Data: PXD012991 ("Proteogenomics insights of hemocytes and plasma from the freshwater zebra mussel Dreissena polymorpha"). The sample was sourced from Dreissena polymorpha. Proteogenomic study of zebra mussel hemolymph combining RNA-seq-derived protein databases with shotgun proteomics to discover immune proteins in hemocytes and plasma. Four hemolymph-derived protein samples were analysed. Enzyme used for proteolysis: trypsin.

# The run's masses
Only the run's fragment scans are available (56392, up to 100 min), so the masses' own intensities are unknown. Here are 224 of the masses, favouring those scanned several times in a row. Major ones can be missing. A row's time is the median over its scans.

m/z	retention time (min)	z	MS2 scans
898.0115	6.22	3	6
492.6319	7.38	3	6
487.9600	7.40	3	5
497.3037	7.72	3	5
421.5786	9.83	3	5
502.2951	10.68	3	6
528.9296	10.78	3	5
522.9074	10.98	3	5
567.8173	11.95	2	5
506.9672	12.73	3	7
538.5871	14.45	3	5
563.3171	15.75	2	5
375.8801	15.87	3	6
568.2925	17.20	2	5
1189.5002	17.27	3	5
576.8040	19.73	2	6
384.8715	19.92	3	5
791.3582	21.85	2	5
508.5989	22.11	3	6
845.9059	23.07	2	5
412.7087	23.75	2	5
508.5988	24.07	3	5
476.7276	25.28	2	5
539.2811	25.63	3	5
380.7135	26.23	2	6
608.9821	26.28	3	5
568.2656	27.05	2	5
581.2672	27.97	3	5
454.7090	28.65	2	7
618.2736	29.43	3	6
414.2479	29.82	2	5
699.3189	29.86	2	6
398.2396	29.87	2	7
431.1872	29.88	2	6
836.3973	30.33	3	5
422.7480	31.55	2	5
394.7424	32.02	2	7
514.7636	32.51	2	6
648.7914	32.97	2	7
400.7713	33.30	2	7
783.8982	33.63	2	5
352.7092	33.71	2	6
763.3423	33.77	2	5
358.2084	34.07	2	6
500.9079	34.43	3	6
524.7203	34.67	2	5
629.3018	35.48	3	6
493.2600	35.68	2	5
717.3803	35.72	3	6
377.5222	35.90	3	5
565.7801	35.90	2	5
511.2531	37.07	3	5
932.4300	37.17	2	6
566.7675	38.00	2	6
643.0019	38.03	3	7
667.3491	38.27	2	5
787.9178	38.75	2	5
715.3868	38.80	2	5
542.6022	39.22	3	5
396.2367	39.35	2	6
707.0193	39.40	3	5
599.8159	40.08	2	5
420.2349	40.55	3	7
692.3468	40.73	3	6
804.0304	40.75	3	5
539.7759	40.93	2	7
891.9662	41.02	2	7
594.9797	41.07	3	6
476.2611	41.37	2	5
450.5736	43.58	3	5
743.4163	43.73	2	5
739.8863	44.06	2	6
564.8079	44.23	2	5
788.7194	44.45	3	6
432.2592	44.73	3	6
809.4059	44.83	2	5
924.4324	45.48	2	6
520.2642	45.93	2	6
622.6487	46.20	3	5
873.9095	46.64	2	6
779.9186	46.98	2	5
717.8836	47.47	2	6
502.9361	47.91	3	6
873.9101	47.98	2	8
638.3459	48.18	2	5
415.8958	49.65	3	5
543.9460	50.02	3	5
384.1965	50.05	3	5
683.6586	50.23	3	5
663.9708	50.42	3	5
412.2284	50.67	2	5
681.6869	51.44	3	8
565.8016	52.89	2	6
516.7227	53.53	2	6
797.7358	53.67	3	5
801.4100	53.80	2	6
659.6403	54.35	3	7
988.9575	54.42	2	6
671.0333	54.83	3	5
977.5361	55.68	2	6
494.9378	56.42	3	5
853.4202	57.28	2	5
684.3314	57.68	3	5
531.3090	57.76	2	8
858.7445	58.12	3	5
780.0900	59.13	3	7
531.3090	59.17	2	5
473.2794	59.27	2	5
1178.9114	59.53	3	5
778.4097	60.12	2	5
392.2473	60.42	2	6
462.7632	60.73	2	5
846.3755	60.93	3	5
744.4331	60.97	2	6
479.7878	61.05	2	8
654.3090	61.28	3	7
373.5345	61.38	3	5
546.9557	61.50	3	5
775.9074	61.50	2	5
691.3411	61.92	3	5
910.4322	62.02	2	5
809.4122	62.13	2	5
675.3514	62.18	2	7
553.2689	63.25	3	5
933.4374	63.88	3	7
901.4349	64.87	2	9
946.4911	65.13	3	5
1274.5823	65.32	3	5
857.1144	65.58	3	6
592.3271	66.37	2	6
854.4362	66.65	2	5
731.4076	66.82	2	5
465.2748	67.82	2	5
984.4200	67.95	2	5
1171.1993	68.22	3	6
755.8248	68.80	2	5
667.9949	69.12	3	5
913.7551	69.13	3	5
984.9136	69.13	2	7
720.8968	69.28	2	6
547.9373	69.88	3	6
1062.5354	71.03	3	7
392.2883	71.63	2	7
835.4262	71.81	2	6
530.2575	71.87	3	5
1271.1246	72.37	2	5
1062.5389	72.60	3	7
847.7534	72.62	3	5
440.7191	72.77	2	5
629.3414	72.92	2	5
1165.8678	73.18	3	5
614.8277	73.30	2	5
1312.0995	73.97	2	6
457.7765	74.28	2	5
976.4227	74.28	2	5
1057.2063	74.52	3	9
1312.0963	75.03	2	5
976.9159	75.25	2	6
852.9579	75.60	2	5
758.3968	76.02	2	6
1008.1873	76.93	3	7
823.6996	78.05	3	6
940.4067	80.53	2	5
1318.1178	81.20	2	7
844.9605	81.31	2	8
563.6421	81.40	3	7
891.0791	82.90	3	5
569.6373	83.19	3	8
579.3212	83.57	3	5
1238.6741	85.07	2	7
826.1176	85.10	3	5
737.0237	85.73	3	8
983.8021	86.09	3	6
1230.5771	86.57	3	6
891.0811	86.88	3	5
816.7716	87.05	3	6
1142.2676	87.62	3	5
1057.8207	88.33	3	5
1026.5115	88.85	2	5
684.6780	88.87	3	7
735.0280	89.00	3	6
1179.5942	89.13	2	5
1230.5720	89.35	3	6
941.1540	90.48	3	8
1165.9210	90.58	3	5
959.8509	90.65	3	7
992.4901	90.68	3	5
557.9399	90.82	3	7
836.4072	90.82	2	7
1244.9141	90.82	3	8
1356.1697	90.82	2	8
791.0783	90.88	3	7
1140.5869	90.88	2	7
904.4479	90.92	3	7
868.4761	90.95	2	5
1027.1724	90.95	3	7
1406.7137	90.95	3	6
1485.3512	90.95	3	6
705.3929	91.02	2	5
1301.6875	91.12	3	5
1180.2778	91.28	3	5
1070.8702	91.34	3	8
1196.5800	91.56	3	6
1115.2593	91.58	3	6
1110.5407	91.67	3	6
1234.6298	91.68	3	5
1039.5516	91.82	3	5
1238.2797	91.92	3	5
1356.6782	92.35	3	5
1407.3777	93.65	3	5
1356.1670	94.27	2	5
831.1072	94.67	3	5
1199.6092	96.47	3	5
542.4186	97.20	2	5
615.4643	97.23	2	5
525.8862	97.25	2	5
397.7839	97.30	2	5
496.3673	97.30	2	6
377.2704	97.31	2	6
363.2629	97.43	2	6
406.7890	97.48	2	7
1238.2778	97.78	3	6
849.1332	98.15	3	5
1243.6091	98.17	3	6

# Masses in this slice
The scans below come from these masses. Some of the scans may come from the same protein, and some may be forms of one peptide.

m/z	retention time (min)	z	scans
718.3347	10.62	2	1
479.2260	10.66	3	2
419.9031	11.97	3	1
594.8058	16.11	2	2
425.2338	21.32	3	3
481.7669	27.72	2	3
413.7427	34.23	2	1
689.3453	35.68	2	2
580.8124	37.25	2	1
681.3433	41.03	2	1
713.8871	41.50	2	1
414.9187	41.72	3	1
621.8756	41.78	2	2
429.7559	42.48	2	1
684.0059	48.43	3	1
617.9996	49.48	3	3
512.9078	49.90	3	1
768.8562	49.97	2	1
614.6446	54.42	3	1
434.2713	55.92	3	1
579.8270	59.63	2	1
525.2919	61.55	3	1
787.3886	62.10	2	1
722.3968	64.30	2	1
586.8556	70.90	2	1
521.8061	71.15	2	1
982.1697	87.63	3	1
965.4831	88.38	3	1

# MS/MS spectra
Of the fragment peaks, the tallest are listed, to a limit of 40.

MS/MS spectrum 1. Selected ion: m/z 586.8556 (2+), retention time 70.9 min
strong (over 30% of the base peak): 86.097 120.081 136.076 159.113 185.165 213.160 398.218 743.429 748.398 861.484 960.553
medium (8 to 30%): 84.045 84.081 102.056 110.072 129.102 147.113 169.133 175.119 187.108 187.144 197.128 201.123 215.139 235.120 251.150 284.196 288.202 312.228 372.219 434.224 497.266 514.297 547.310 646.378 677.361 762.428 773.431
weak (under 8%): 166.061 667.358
Fragment ions: 175.119 [y1] | 288.202 [y2] | 514.297 [y4] | 677.361 [y5] | 748.398 [y6] | 861.484 [y7] | 960.553 [y8] | 213.160 [b2] | 312.228 [b3] | 497.266 [y4-NH3] | 185.165 [a2] | 284.196 [internal VLA] | 84.045 [immonium E-H2O] | 86.097 [immonium L/I] | 102.056 [immonium E] | 136.076 [immonium Y]
Candidates, best first:
  LVVLAYPELR (0.99)
Probably mixed in: IHFPLATYAPVISAEK, charge 3, m/z 586.33; its peaks: 147.113 [y1] | 251.150 [b2] | 398.218 [b3] | 434.224 [y4] | 547.310 [y5] | 646.378 [y6] | 743.429 [y7]

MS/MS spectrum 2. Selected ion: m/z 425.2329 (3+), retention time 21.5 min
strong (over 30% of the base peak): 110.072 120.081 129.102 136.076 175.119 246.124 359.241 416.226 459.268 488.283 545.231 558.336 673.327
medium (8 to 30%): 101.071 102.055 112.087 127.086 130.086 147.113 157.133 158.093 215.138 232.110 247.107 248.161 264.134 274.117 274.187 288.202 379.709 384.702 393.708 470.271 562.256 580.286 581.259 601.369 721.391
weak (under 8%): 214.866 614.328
Fragment ions: 175.119 [y1] | 288.202 [y2] | 359.241 [y3] | 488.283 [y4] | 601.369 [y5] | 545.231 [b5] | 673.327 [b6] | 393.708 [b7++] | 158.093 [y1-NH3] | 470.271 [y4-H2O] | 384.702 [b7-H2O++] | 102.055 [immonium E] | 112.087 [immonium R-NH3]
Candidates, best first:
  GSREDKIEALR (0.99)

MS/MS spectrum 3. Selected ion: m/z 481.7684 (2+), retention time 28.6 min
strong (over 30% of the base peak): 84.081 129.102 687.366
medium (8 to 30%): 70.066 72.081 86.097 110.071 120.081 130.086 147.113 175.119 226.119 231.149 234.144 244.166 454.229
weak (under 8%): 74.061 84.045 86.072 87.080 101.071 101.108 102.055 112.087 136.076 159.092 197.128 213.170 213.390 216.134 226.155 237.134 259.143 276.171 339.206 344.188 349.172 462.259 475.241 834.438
Fragment ions: 147.113 [y1] | 234.144 [y2] | 349.172 [y3] | 462.259 [y4] | 687.366 [y6] | 344.188 [y6++] | 834.438 [y7] | 276.171 [b2] | 129.102 [y1-H2O] | 130.086 [y1-NH3] | 216.134 [y2-H2O] | 259.143 [b2-NH3] | 101.108 [a1] | 454.229 [internal PQID] | 70.066 [immonium P] | 84.045 [immonium Q-NH3] | 84.081 [immonium K-NH3] | 86.097 [immonium L/I] | 101.071 [immonium Q] | 120.081 [immonium F]
Candidates, best first:
  KFPQIDSK (0.99)

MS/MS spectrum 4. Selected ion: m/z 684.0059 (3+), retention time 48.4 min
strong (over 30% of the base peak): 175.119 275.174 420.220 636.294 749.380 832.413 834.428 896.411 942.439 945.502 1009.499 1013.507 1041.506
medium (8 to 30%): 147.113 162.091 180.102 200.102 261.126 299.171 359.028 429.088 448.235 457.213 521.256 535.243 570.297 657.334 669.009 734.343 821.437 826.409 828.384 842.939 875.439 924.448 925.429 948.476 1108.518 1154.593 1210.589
Fragment ions: 175.119 [y1] | 420.220 [y4] | 535.243 [y5] | 636.294 [y6] | 749.380 [y7] | 896.411 [y8] | 1009.499 [y9] | 457.213 [b4] | 570.297 [b5] | 657.334 [b6] | 828.384 [b8] | 942.439 [b9] | 1041.506 [b10] | 521.256 [b10++] | 1154.593 [b11] | 832.413 [y8-CH4SO] | 945.502 [y9-CH4SO] | 1013.507 [a10] | 261.126 [internal LM(+15.99)]
Candidates, best first:
  NRADISNGNVLM(+15.99)LTDSSAR (0.99)

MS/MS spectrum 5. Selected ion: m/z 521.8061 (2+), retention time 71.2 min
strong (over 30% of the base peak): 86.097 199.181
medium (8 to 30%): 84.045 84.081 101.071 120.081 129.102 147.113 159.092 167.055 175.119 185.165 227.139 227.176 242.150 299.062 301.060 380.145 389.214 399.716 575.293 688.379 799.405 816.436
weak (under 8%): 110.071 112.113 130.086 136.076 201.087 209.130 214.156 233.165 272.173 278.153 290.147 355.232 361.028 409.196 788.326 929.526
Fragment ions: 175.119 [y1] | 290.147 [y2] | 389.214 [y3] | 575.293 [y4] | 688.379 [y5] | 816.436 [y6] | 929.526 [y7] | 227.176 [b2] | 355.232 [b3] | 799.405 [y6-NH3] | 399.716 [y6-H2O++] | 199.181 [a2] | 214.156 [internal LQ-CO] | 242.150 [internal LQ] | 84.045 [immonium Q-NH3] | 86.097 [immonium L/I] | 101.071 [immonium Q] | 159.092 [immonium W]
Candidates, best first:
  LLQLWVDR (0.99)

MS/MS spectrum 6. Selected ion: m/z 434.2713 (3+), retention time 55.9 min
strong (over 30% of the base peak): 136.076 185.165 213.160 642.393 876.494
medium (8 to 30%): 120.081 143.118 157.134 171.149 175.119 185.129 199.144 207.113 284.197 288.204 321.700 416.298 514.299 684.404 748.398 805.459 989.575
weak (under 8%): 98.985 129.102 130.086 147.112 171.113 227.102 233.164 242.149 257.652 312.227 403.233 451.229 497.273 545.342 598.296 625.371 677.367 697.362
Compared with scan 1, this peptide measures about 128.10 Da heavier. The peaks in common include that scan's b2 and b3. Shifted by that mass: scan 1's y2 to 416.298 (y3 here), y4 to 642.393 (y5 here), y5 to 805.459 (y6 here), y6 to 876.494 (y7 here), y7 to 989.575 (y8 here).
Fragment ions: 147.112 [y1] | 416.298 [y3] | 545.342 [y4] | 642.393 [y5] | 321.700 [y5++] | 805.459 [y6] | 403.233 [y6++] | 876.494 [y7] | 989.575 [y8] | 213.160 [b2] | 312.227 [b3] | 129.102 [y1-H2O] | 130.086 [y1-NH3] | 625.371 [y5-NH3] | 185.165 [a2] | 157.134 [internal LA-CO] | 171.149 [internal VV-CO] | 185.129 [internal LA] | 199.144 [internal VV] | 227.102 [internal PE] | 284.197 [internal VLA] | 136.076 [immonium Y]
Candidates, best first:
  LVVLAYPELRK (0.99)

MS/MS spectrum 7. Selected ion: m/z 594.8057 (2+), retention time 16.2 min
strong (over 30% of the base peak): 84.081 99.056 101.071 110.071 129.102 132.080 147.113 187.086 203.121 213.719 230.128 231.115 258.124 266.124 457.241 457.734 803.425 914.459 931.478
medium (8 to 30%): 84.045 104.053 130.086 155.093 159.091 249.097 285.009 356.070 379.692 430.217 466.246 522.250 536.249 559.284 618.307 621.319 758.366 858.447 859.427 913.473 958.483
Fragment ions: 147.113 [y1] | 522.250 [y5] | 621.319 [y6] | 758.366 [y7] | 379.692 [y7++] | 859.427 [y8] | 430.217 [y8++] | 958.483 [y9] | 231.115 [b2] | 129.102 [y1-H2O] | 130.086 [y1-NH3] | 203.121 [a2] | 84.081 [immonium K-NH3] | 104.053 [immonium M] | 110.071 [immonium H]
Candidates, best first:
  MVVTHVSNSSK (0.99)

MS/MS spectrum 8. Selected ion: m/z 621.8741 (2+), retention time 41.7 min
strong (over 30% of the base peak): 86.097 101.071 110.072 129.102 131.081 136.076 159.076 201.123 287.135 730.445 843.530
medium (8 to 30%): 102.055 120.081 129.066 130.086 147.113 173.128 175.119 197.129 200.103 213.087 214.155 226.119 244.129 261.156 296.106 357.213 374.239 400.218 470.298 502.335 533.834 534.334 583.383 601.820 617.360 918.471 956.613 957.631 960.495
Fragment ions: 147.113 [y1] | 261.156 [y2] | 374.239 [y3] | 502.335 [y4] | 617.360 [y5] | 730.445 [y6] | 843.530 [y7] | 956.613 [y8] | 159.076 [b2] | 287.135 [b3] | 400.218 [b4] | 129.102 [y1-H2O] | 130.086 [y1-NH3] | 244.129 [y2-NH3] | 357.213 [y3-NH3] | 470.298 [y8-NH3++] | 533.834 [y9-H2O++] | 131.081 [a2] | 200.103 [internal AQ] | 86.097 [immonium L/I] | 101.071 [immonium Q] | 534.334 [y9-H2O++ 13C]
Candidates, best first:
  SAQIIIDKLNK (0.99)

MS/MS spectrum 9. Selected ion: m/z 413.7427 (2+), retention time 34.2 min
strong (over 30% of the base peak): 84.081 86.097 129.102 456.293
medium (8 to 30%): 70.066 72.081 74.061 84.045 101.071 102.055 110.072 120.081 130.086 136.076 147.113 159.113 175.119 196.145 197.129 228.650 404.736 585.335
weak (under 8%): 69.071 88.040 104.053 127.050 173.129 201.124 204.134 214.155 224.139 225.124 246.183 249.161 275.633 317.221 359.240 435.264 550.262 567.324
Fragment ions: 175.119 [y1] | 359.240 [y3] | 456.293 [y4] | 228.650 [y4++] | 585.335 [y5] | 567.324 [y5-H2O] | 224.139 [b2-H2O] | 225.124 [b2-NH3] | 101.071 [a1] | 214.155 [a2] | 404.736 [prec-H2O++] | 70.066 [immonium P] | 84.045 [immonium E-H2O] | 86.097 [immonium L/I] | 102.055 [immonium E]
Candidates, best first:
  QLEPALR (0.95)

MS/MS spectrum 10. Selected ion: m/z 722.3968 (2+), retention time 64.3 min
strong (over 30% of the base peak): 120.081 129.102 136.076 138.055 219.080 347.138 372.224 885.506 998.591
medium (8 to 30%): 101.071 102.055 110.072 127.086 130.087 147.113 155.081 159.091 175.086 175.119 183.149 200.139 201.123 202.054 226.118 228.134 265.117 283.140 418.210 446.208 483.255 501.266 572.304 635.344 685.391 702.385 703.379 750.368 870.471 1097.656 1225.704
Fragment ions: 147.113 [y1] | 372.224 [y3] | 501.266 [y4] | 572.304 [y5] | 685.391 [y6] | 885.506 [y8] | 998.591 [y9] | 1097.656 [y10] | 1225.704 [y11] | 219.080 [b2] | 347.138 [b3] | 446.208 [b4] | 129.102 [y1-H2O] | 130.087 [y1-NH3] | 483.255 [y4-H2O] | 155.081 [b2-CH4SO] | 283.140 [b3-CH4SO] | 418.210 [a4] | 200.139 [internal QV-CO] | 201.123 [internal LS] | 226.118 [internal PQ] | 228.134 [internal QV] | 101.071 [immonium Q] | 102.055 [immonium E]
Candidates, best first:
  AM(+15.99)QVLSLLAEPQK (0.99)

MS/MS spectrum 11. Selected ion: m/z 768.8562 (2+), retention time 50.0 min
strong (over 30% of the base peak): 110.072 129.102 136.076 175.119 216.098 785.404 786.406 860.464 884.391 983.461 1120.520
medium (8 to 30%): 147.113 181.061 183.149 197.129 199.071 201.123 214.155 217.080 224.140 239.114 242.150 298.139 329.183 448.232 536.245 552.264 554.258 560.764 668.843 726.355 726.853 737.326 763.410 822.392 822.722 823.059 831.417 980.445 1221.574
Fragment ions: 175.119 [y1] | 448.232 [y3] | 737.326 [y6] | 884.391 [y7] | 983.461 [y8] | 1120.520 [y9] | 560.764 [y9++] | 1221.574 [y10] | 217.080 [b2] | 554.258 [b5] | 199.071 [b2-H2O] | 298.139 [b3-H2O] | 536.245 [b5-H2O] | 110.072 [immonium H]
Candidates, best first:
  DTVTHVFSSDIC(+57.02)R (0.99)

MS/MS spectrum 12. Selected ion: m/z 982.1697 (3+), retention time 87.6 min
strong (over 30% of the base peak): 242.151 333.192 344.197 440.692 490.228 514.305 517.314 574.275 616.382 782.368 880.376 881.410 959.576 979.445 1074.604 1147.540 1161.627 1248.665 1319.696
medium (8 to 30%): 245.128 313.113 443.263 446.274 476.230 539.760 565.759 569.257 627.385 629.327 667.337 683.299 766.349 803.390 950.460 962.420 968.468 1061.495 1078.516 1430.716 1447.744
Fragment ions: no assignments
Candidates, best first: no confident match

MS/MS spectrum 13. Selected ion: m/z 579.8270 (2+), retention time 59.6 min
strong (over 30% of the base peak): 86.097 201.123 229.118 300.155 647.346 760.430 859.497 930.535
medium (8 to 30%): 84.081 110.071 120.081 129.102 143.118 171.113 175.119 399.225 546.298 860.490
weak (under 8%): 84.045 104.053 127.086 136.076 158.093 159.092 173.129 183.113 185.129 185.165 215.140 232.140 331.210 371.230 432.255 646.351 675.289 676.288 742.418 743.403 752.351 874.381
Fragment ions: 175.119 [y1] | 232.140 [y2] | 331.210 [y3] | 432.255 [y4] | 546.298 [y5] | 647.346 [y6] | 760.430 [y7] | 859.497 [y8] | 930.535 [y9] | 229.118 [b2] | 300.155 [b3] | 399.225 [b4] | 158.093 [y1-NH3] | 742.418 [y7-H2O] | 743.403 [y7-NH3] | 201.123 [a2] | 371.230 [a4] | 143.118 [internal AV-CO] | 171.113 [internal AV] | 185.129 [internal IA] | 215.140 [internal LT] | 86.097 [immonium L/I]
Candidates, best first:
  DIAVLTNTVGR (0.99)

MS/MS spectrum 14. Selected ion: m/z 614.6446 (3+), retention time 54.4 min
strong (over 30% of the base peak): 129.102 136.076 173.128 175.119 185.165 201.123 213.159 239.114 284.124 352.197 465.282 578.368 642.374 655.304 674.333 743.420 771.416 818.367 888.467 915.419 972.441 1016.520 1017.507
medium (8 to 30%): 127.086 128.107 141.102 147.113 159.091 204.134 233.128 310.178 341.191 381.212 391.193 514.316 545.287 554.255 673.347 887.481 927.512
Fragment ions: 175.119 [y1] | 391.193 [y3] | 554.255 [y4] | 655.304 [y5] | 818.367 [y6] | 915.419 [y7] | 972.441 [y8] | 514.316 [b4] | 642.374 [b5] | 771.416 [b6] | 927.512 [b8] | 743.420 [a6] | 136.076 [immonium Y]
Candidates, best first:
  RPFLQEVGPYTYSER (0.99)

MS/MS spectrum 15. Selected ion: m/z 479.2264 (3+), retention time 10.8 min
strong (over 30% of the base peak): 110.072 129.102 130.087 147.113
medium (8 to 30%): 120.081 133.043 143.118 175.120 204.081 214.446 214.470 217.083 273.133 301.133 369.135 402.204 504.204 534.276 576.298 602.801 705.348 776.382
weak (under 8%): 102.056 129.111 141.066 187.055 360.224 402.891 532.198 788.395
Fragment ions: 147.113 [y1] | 360.224 [y3] | 576.298 [y5] | 705.348 [y6] | 776.382 [y7] | 534.276 [y9++] | 602.801 [y10++] | 402.204 [y10+++] | 369.135 [b3] | 532.198 [b4] | 129.102 [y1-H2O] | 130.087 [y1-NH3] | 133.043 [a1] | 204.081 [a2] | 504.204 [a4] | 217.083 [internal ES] | 102.056 [immonium E] | 110.072 [immonium H]
Candidates, best first:
  C(+57.02)AHYKAESENVK (0.99)

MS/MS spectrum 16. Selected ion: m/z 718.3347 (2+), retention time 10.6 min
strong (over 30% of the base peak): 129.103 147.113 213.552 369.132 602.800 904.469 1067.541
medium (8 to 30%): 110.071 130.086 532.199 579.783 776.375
Same neutral mass as scan 15, in a different charge state and at about the same time. The peaks in common include that scan's b3, b4, y1, y7 and y10++.
Fragment ions: 147.113 [y1] | 776.375 [y7] | 904.469 [y8] | 1067.541 [y9] | 602.800 [y10++] | 369.132 [b3] | 532.199 [b4] | 129.103 [y1-H2O] | 130.086 [y1-NH3] | 110.071 [immonium H]
Candidates, best first:
  C(+57.02)AHYKAESENVK (0.90)

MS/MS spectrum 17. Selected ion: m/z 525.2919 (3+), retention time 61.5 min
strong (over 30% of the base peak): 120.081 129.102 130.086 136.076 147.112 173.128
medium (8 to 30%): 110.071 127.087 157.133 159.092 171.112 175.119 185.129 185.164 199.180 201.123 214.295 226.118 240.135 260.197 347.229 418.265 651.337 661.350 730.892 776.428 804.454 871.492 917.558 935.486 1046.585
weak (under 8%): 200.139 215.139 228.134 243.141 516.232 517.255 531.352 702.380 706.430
Fragment ions: 147.112 [y1] | 260.197 [y2] | 347.229 [y3] | 418.265 [y4] | 531.352 [y5] | 1046.585 [y9] | 702.380 [y12++] | 730.892 [y13++] | 171.112 [b2] | 129.102 [y1-H2O] | 130.086 [y1-NH3] | 201.123 [y4-NH3++]
Candidates, best first:
  IGDNKELC(+57.02)LIASIK (0.35)
  IGDNKEIC(+57.02)LIASIK (0.30)
  IGDNKELC(+57.02)LLASIK (0.30)
I/L variants: identical fragment masses.

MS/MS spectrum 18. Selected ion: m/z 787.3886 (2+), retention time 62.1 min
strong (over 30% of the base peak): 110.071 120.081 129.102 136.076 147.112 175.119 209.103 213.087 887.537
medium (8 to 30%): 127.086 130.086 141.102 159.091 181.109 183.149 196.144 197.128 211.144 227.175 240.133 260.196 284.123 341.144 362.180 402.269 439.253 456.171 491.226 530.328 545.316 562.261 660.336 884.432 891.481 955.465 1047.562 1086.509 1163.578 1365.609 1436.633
Fragment ions: 147.112 [y1] | 260.196 [y2] | 402.269 [y4] | 530.328 [y5] | 887.537 [y8] | 1047.562 [y9] | 284.123 [b3] | 129.102 [y1-H2O] | 130.086 [y1-NH3] | 141.102 [a2] | 341.144 [internal PDQ] | 456.171 [internal PDQD] | 120.081 [immonium F]
Candidates, best first:
  APDQDC(+57.02)PFIQAAIK (0.99)

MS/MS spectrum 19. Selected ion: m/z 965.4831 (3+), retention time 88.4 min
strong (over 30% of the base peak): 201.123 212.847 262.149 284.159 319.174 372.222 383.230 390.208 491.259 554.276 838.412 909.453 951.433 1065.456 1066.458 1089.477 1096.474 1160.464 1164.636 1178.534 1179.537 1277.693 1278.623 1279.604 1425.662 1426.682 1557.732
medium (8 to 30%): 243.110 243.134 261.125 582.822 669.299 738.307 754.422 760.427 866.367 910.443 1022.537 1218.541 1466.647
Fragment ions: 738.307 [y6] | 866.367 [y7] | 1160.464 [y9] | 754.422 [b7] | 1164.636 [b11] | 582.822 [b11++] | 760.427 [b14++] | 1096.474 [y9-CH4SO]
Candidates, best first:
  VNDGIVRPALEILENVFM(+15.99)QC(+57.02)TDQSK selected as M+2 (0.90)

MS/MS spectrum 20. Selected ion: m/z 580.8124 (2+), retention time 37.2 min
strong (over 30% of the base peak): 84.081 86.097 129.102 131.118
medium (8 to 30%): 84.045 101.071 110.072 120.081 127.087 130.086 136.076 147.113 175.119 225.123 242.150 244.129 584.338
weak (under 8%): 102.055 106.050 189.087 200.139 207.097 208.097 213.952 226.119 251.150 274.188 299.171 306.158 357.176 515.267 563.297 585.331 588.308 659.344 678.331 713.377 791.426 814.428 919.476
Fragment ions: 106.050 [y1] | 207.097 [y2] | 563.297 [y5] | 678.331 [y6] | 791.426 [y7] | 919.476 [y9] | 242.150 [b2] | 299.171 [b3] | 189.087 [y2-H2O] | 515.267 [y10-H2O++] | 225.123 [b2-NH3] | 357.176 [internal GALD] | 84.045 [immonium E-H2O] | 84.081 [immonium K-NH3] | 86.097 [immonium L/I] | 101.071 [immonium Q] | 102.055 [immonium E]
Candidates, best first:
  LQGALDKVETS (0.99)

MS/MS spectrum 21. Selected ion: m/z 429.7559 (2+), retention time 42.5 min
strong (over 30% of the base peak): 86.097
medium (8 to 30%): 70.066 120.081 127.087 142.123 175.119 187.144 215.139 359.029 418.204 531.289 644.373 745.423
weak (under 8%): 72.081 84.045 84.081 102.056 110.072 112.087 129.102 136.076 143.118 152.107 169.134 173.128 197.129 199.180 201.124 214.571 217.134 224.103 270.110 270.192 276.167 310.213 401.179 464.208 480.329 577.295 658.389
Fragment ions: 175.119 [y1] | 418.204 [y3] | 531.289 [y4] | 644.373 [y5] | 745.423 [y6] | 215.139 [b2] | 401.179 [y3-NH3] | 197.129 [b2-H2O] | 310.213 [b3-H2O] | 187.144 [a2] | 84.045 [immonium E-H2O] | 86.097 [immonium L/I] | 102.056 [immonium E] | 112.087 [immonium R-NH3]
Candidates, best first:
  LTILNER (0.98)

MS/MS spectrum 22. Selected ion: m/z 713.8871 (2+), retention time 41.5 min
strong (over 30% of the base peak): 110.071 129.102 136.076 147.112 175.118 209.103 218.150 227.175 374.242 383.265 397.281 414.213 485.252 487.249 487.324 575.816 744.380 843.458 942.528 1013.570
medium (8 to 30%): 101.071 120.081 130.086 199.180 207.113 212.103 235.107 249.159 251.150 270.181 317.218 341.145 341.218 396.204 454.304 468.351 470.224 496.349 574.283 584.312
Fragment ions: 147.112 [y1] | 487.249 [y4] | 574.283 [y5] | 744.380 [y7] | 843.458 [y8] | 942.528 [y9] | 1013.570 [y10] | 575.816 [y11++] | 414.213 [b3] | 485.252 [b4] | 584.312 [b5] | 129.102 [y1-H2O] | 130.086 [y1-NH3] | 470.224 [y4-NH3] | 396.204 [b3-H2O] | 249.159 [a2] | 209.103 [internal HA] | 212.103 [internal PN] | 251.150 [internal LH] | 270.181 [internal AVV] | 341.145 [internal PNE] | 110.071 [immonium H] | 136.076 [immonium Y]
Candidates, best first:
  YLHAVVGLSPNEK (0.99)

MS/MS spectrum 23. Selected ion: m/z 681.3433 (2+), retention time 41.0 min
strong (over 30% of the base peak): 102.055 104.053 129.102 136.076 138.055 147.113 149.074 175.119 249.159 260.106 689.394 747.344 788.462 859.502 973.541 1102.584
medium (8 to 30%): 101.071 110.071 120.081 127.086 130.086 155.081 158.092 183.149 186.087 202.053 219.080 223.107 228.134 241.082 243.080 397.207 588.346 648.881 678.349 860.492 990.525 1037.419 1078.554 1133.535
Fragment ions: 175.119 [y1] | 588.346 [y5] | 689.394 [y6] | 788.462 [y7] | 859.502 [y8] | 973.541 [y9] | 1102.584 [y10] | 260.106 [b2] | 158.092 [y1-NH3] | 243.080 [b2-NH3] | 101.071 [immonium Q] | 102.055 [immonium E] | 104.053 [immonium M]
Candidates, best first:
  MQENAVTSVVQR (0.99)

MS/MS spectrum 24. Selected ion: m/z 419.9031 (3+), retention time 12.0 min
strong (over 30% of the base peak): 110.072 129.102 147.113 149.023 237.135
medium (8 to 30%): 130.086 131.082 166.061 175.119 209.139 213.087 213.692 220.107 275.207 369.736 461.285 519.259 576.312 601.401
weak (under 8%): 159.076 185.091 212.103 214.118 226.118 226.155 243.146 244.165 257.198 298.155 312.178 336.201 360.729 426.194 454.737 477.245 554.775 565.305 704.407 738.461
Fragment ions: 147.113 [y1] | 275.207 [y2] | 461.285 [y3] | 576.312 [y4] | 704.407 [y5] | 565.305 [y9++] | 226.155 [b2] | 129.102 [y1-H2O] | 130.086 [y1-NH3] | 257.198 [y2-H2O]
Candidates, best first:
  KPDVNKDWKK (0.99)

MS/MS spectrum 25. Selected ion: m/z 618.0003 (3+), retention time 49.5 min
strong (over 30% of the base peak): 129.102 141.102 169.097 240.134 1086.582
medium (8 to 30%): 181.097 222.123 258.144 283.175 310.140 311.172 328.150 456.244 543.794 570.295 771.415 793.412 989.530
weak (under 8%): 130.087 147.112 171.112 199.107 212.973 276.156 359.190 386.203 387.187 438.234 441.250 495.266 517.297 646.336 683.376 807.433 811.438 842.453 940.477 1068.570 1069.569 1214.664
Fragment ions: no assignments
Candidates, best first: none found

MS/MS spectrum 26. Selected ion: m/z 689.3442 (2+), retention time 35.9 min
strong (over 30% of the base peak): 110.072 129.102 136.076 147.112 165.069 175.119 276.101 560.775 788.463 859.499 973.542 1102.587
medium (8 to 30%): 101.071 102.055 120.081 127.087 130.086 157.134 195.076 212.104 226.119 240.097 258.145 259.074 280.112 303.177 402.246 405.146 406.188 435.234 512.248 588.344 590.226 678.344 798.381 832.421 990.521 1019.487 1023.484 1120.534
Against scan 23, this peptide measures about 16.00 Da heavier. Recurring here: scan 23's y1, y5, y7, y8, y9 and y10. Moved by the same mass: that scan's b2 to 276.101.
Fragment ions: 175.119 [y1] | 303.177 [y2] | 402.246 [y3] | 588.344 [y5] | 788.463 [y7] | 859.499 [y8] | 973.542 [y9] | 1102.587 [y10] | 276.101 [b2] | 405.146 [b3] | 590.226 [b5] | 212.104 [b2-CH4SO] | 259.074 [b2-NH3] | 101.071 [immonium Q] | 102.055 [immonium E]
Candidates, best first:
  M(+15.99)QENAVTSVVQR (0.99)

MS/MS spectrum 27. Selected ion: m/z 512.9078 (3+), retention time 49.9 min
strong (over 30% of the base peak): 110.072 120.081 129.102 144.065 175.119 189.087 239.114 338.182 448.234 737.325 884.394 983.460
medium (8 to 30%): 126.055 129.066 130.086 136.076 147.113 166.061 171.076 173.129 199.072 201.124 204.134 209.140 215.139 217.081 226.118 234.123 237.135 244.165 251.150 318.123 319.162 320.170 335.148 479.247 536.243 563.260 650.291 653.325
Same neutral mass as scan 11, at another charge and at about the same time. The peaks in common include that scan's b2, y1, y3, y6, y7 and y8.
Fragment ions: 175.119 [y1] | 335.148 [y2] | 448.234 [y3] | 563.260 [y4] | 650.291 [y5] | 737.325 [y6] | 884.394 [y7] | 983.460 [y8] | 217.081 [b2] | 653.325 [b6] | 318.123 [y2-NH3] | 199.072 [b2-H2O] | 536.243 [b5-H2O] | 189.087 [a2] | 173.129 [internal TV-CO] | 201.124 [internal TV] | 209.140 [internal HV-CO] | 237.135 [internal HV] | 239.114 [internal TH] | 320.170 [internal VTH-H2O] | 338.182 [internal VTH] | 110.072 [immonium H] | 120.081 [immonium F]
Candidates, best first:
  DTVTHVFSSDIC(+57.02)R (0.99)

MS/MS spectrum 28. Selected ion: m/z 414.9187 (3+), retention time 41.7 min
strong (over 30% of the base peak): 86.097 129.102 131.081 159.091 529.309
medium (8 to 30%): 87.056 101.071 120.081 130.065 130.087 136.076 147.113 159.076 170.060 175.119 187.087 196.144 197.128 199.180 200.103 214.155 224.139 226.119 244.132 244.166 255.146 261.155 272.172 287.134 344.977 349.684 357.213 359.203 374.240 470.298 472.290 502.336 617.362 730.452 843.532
Same neutral mass as scan 8, at another charge and at about the same time. Recurring here: scan 8's b3, y1, y2, y3, y4, y5, y6 and y7.
Fragment ions: 147.113 [y1] | 261.155 [y2] | 131.081 [y2++] | 374.240 [y3] | 502.336 [y4] | 617.362 [y5] | 730.452 [y6] | 843.532 [y7] | 159.076 [b2] | 287.134 [b3] | 129.102 [y1-H2O] | 130.087 [y1-NH3] | 244.132 [y2-NH3] | 357.213 [y3-NH3] | 470.298 [y8-NH3++] | 86.097 [immonium L/I] | 87.056 [immonium N] | 101.071 [immonium Q]
Candidates, best first:
  SAQIIIDKLNK (0.99)

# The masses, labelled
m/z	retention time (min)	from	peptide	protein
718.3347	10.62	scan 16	C(+57.02)AHYKAESENVK	Uncharacterized protein (A0A9D4MBB1)
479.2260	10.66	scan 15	C(+57.02)AHYKAESENVK	Uncharacterized protein (A0A9D4MBB1)
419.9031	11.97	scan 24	KPDVNKDWKK	ELMO domain-containing protein (A0A9D4E635)
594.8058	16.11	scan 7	MVVTHVSNSSK	ELMO domain-containing protein (A0A9D4E635)
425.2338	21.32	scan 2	GSREDKIEALR	ELMO domain-containing protein (A0A9D4E635)
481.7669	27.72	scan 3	KFPQIDSK	Nck-associated protein 1 (A0A9D4MXC6)
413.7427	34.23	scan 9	QLEPALR	Nck-associated protein 1 (A0A9D4MXC6)
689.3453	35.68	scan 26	M(+15.99)QENAVTSVVQR	Sorting nexin (A0A9D4RZ85)
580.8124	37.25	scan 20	LQGALDKVETS	Sorting nexin (A0A9D4RZ85)
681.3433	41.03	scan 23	MQENAVTSVVQR	Sorting nexin (A0A9D4RZ85)
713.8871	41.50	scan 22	YLHAVVGLSPNEK	Scavenger receptor class B member 1 (A0A9D4LDU4)
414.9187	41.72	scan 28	SAQIIIDKLNK	ELMO domain-containing protein (A0A9D4E635)
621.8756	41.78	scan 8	SAQIIIDKLNK	ELMO domain-containing protein (A0A9D4E635)
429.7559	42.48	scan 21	LTILNER	Nck-associated protein 1 (A0A9D4MXC6)
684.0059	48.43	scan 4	NRADISNGNVLM(+15.99)LTDSSAR	ELMO domain-containing protein (A0A9D4E635)
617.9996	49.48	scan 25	unknown	-
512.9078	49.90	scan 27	DTVTHVFSSDIC(+57.02)R	Scavenger receptor class B member 1 (A0A9D4LDU4)
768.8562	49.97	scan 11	DTVTHVFSSDIC(+57.02)R	Scavenger receptor class B member 1 (A0A9D4LDU4)
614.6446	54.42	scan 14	RPFLQEVGPYTYSER	Scavenger receptor class B member 1 (A0A9D4LDU4)
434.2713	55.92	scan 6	LVVLAYPELRK	ELMO domain-containing protein (A0A9D4E635)
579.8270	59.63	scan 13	DIAVLTNTVGR	Uncharacterized protein (A0A9D4MBB1)
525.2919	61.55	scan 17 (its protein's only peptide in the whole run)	IGDNKELC(+57.02)LIASIK (I or L uncertain)	B box-type domain-containing protein (A0A9D4S0A2) (rests on one peptide)
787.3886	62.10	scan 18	APDQDC(+57.02)PFIQAAIK	ELMO domain-containing protein (A0A9D4E635)
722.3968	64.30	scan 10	AM(+15.99)QVLSLLAEPQK	Nck-associated protein 1 (A0A9D4MXC6)
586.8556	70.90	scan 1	LVVLAYPELR	ELMO domain-containing protein (A0A9D4E635)
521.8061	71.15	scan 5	LLQLWVDR	Sorting nexin (A0A9D4RZ85)
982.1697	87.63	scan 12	unknown	-
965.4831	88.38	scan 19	VNDGIVRPALEILENVFM(+15.99)QC(+57.02)TDQSK selected as M+2	ELMO domain-containing protein (A0A9D4E635)

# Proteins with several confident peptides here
- Scans 1, 2, 4, 6, 7, 8, 18, 19, 24 and 28: 9 peptides of ELMO domain-containing protein (DPMN_175949, A0A9D4E635). These scans cover residues 58-98, 121-131, 176-200, 334-343, 391-404 and 493-503 of its 667 residues.
- Scans 3, 9, 10 and 21: 4 peptides of Nck-associated protein 1 (DPMN_007431, A0A9D4MXC6). These scans cover residues 16-22, 51-57, 62-69 and 223-235 of its 602 residues.
- Scans 5, 20, 23 and 26: 3 peptides of Sorting nexin (DPMN_010433, A0A9D4RZ85). These scans cover residues 309-316, 508-519 and 564-574 of its 574 residues.
- Scans 11, 14, 22 and 27: 3 peptides of Scavenger receptor class B member 1 (DPMN_097738, A0A9D4LDU4). These scans cover residues 82-96, 269-281 and 363-375 of its 410 residues.
- Scans 13, 15 and 16: 2 peptides of Uncharacterized protein (DPMN_035792, A0A9D4MBB1). These scans cover residues 44-66 of its 224 residues.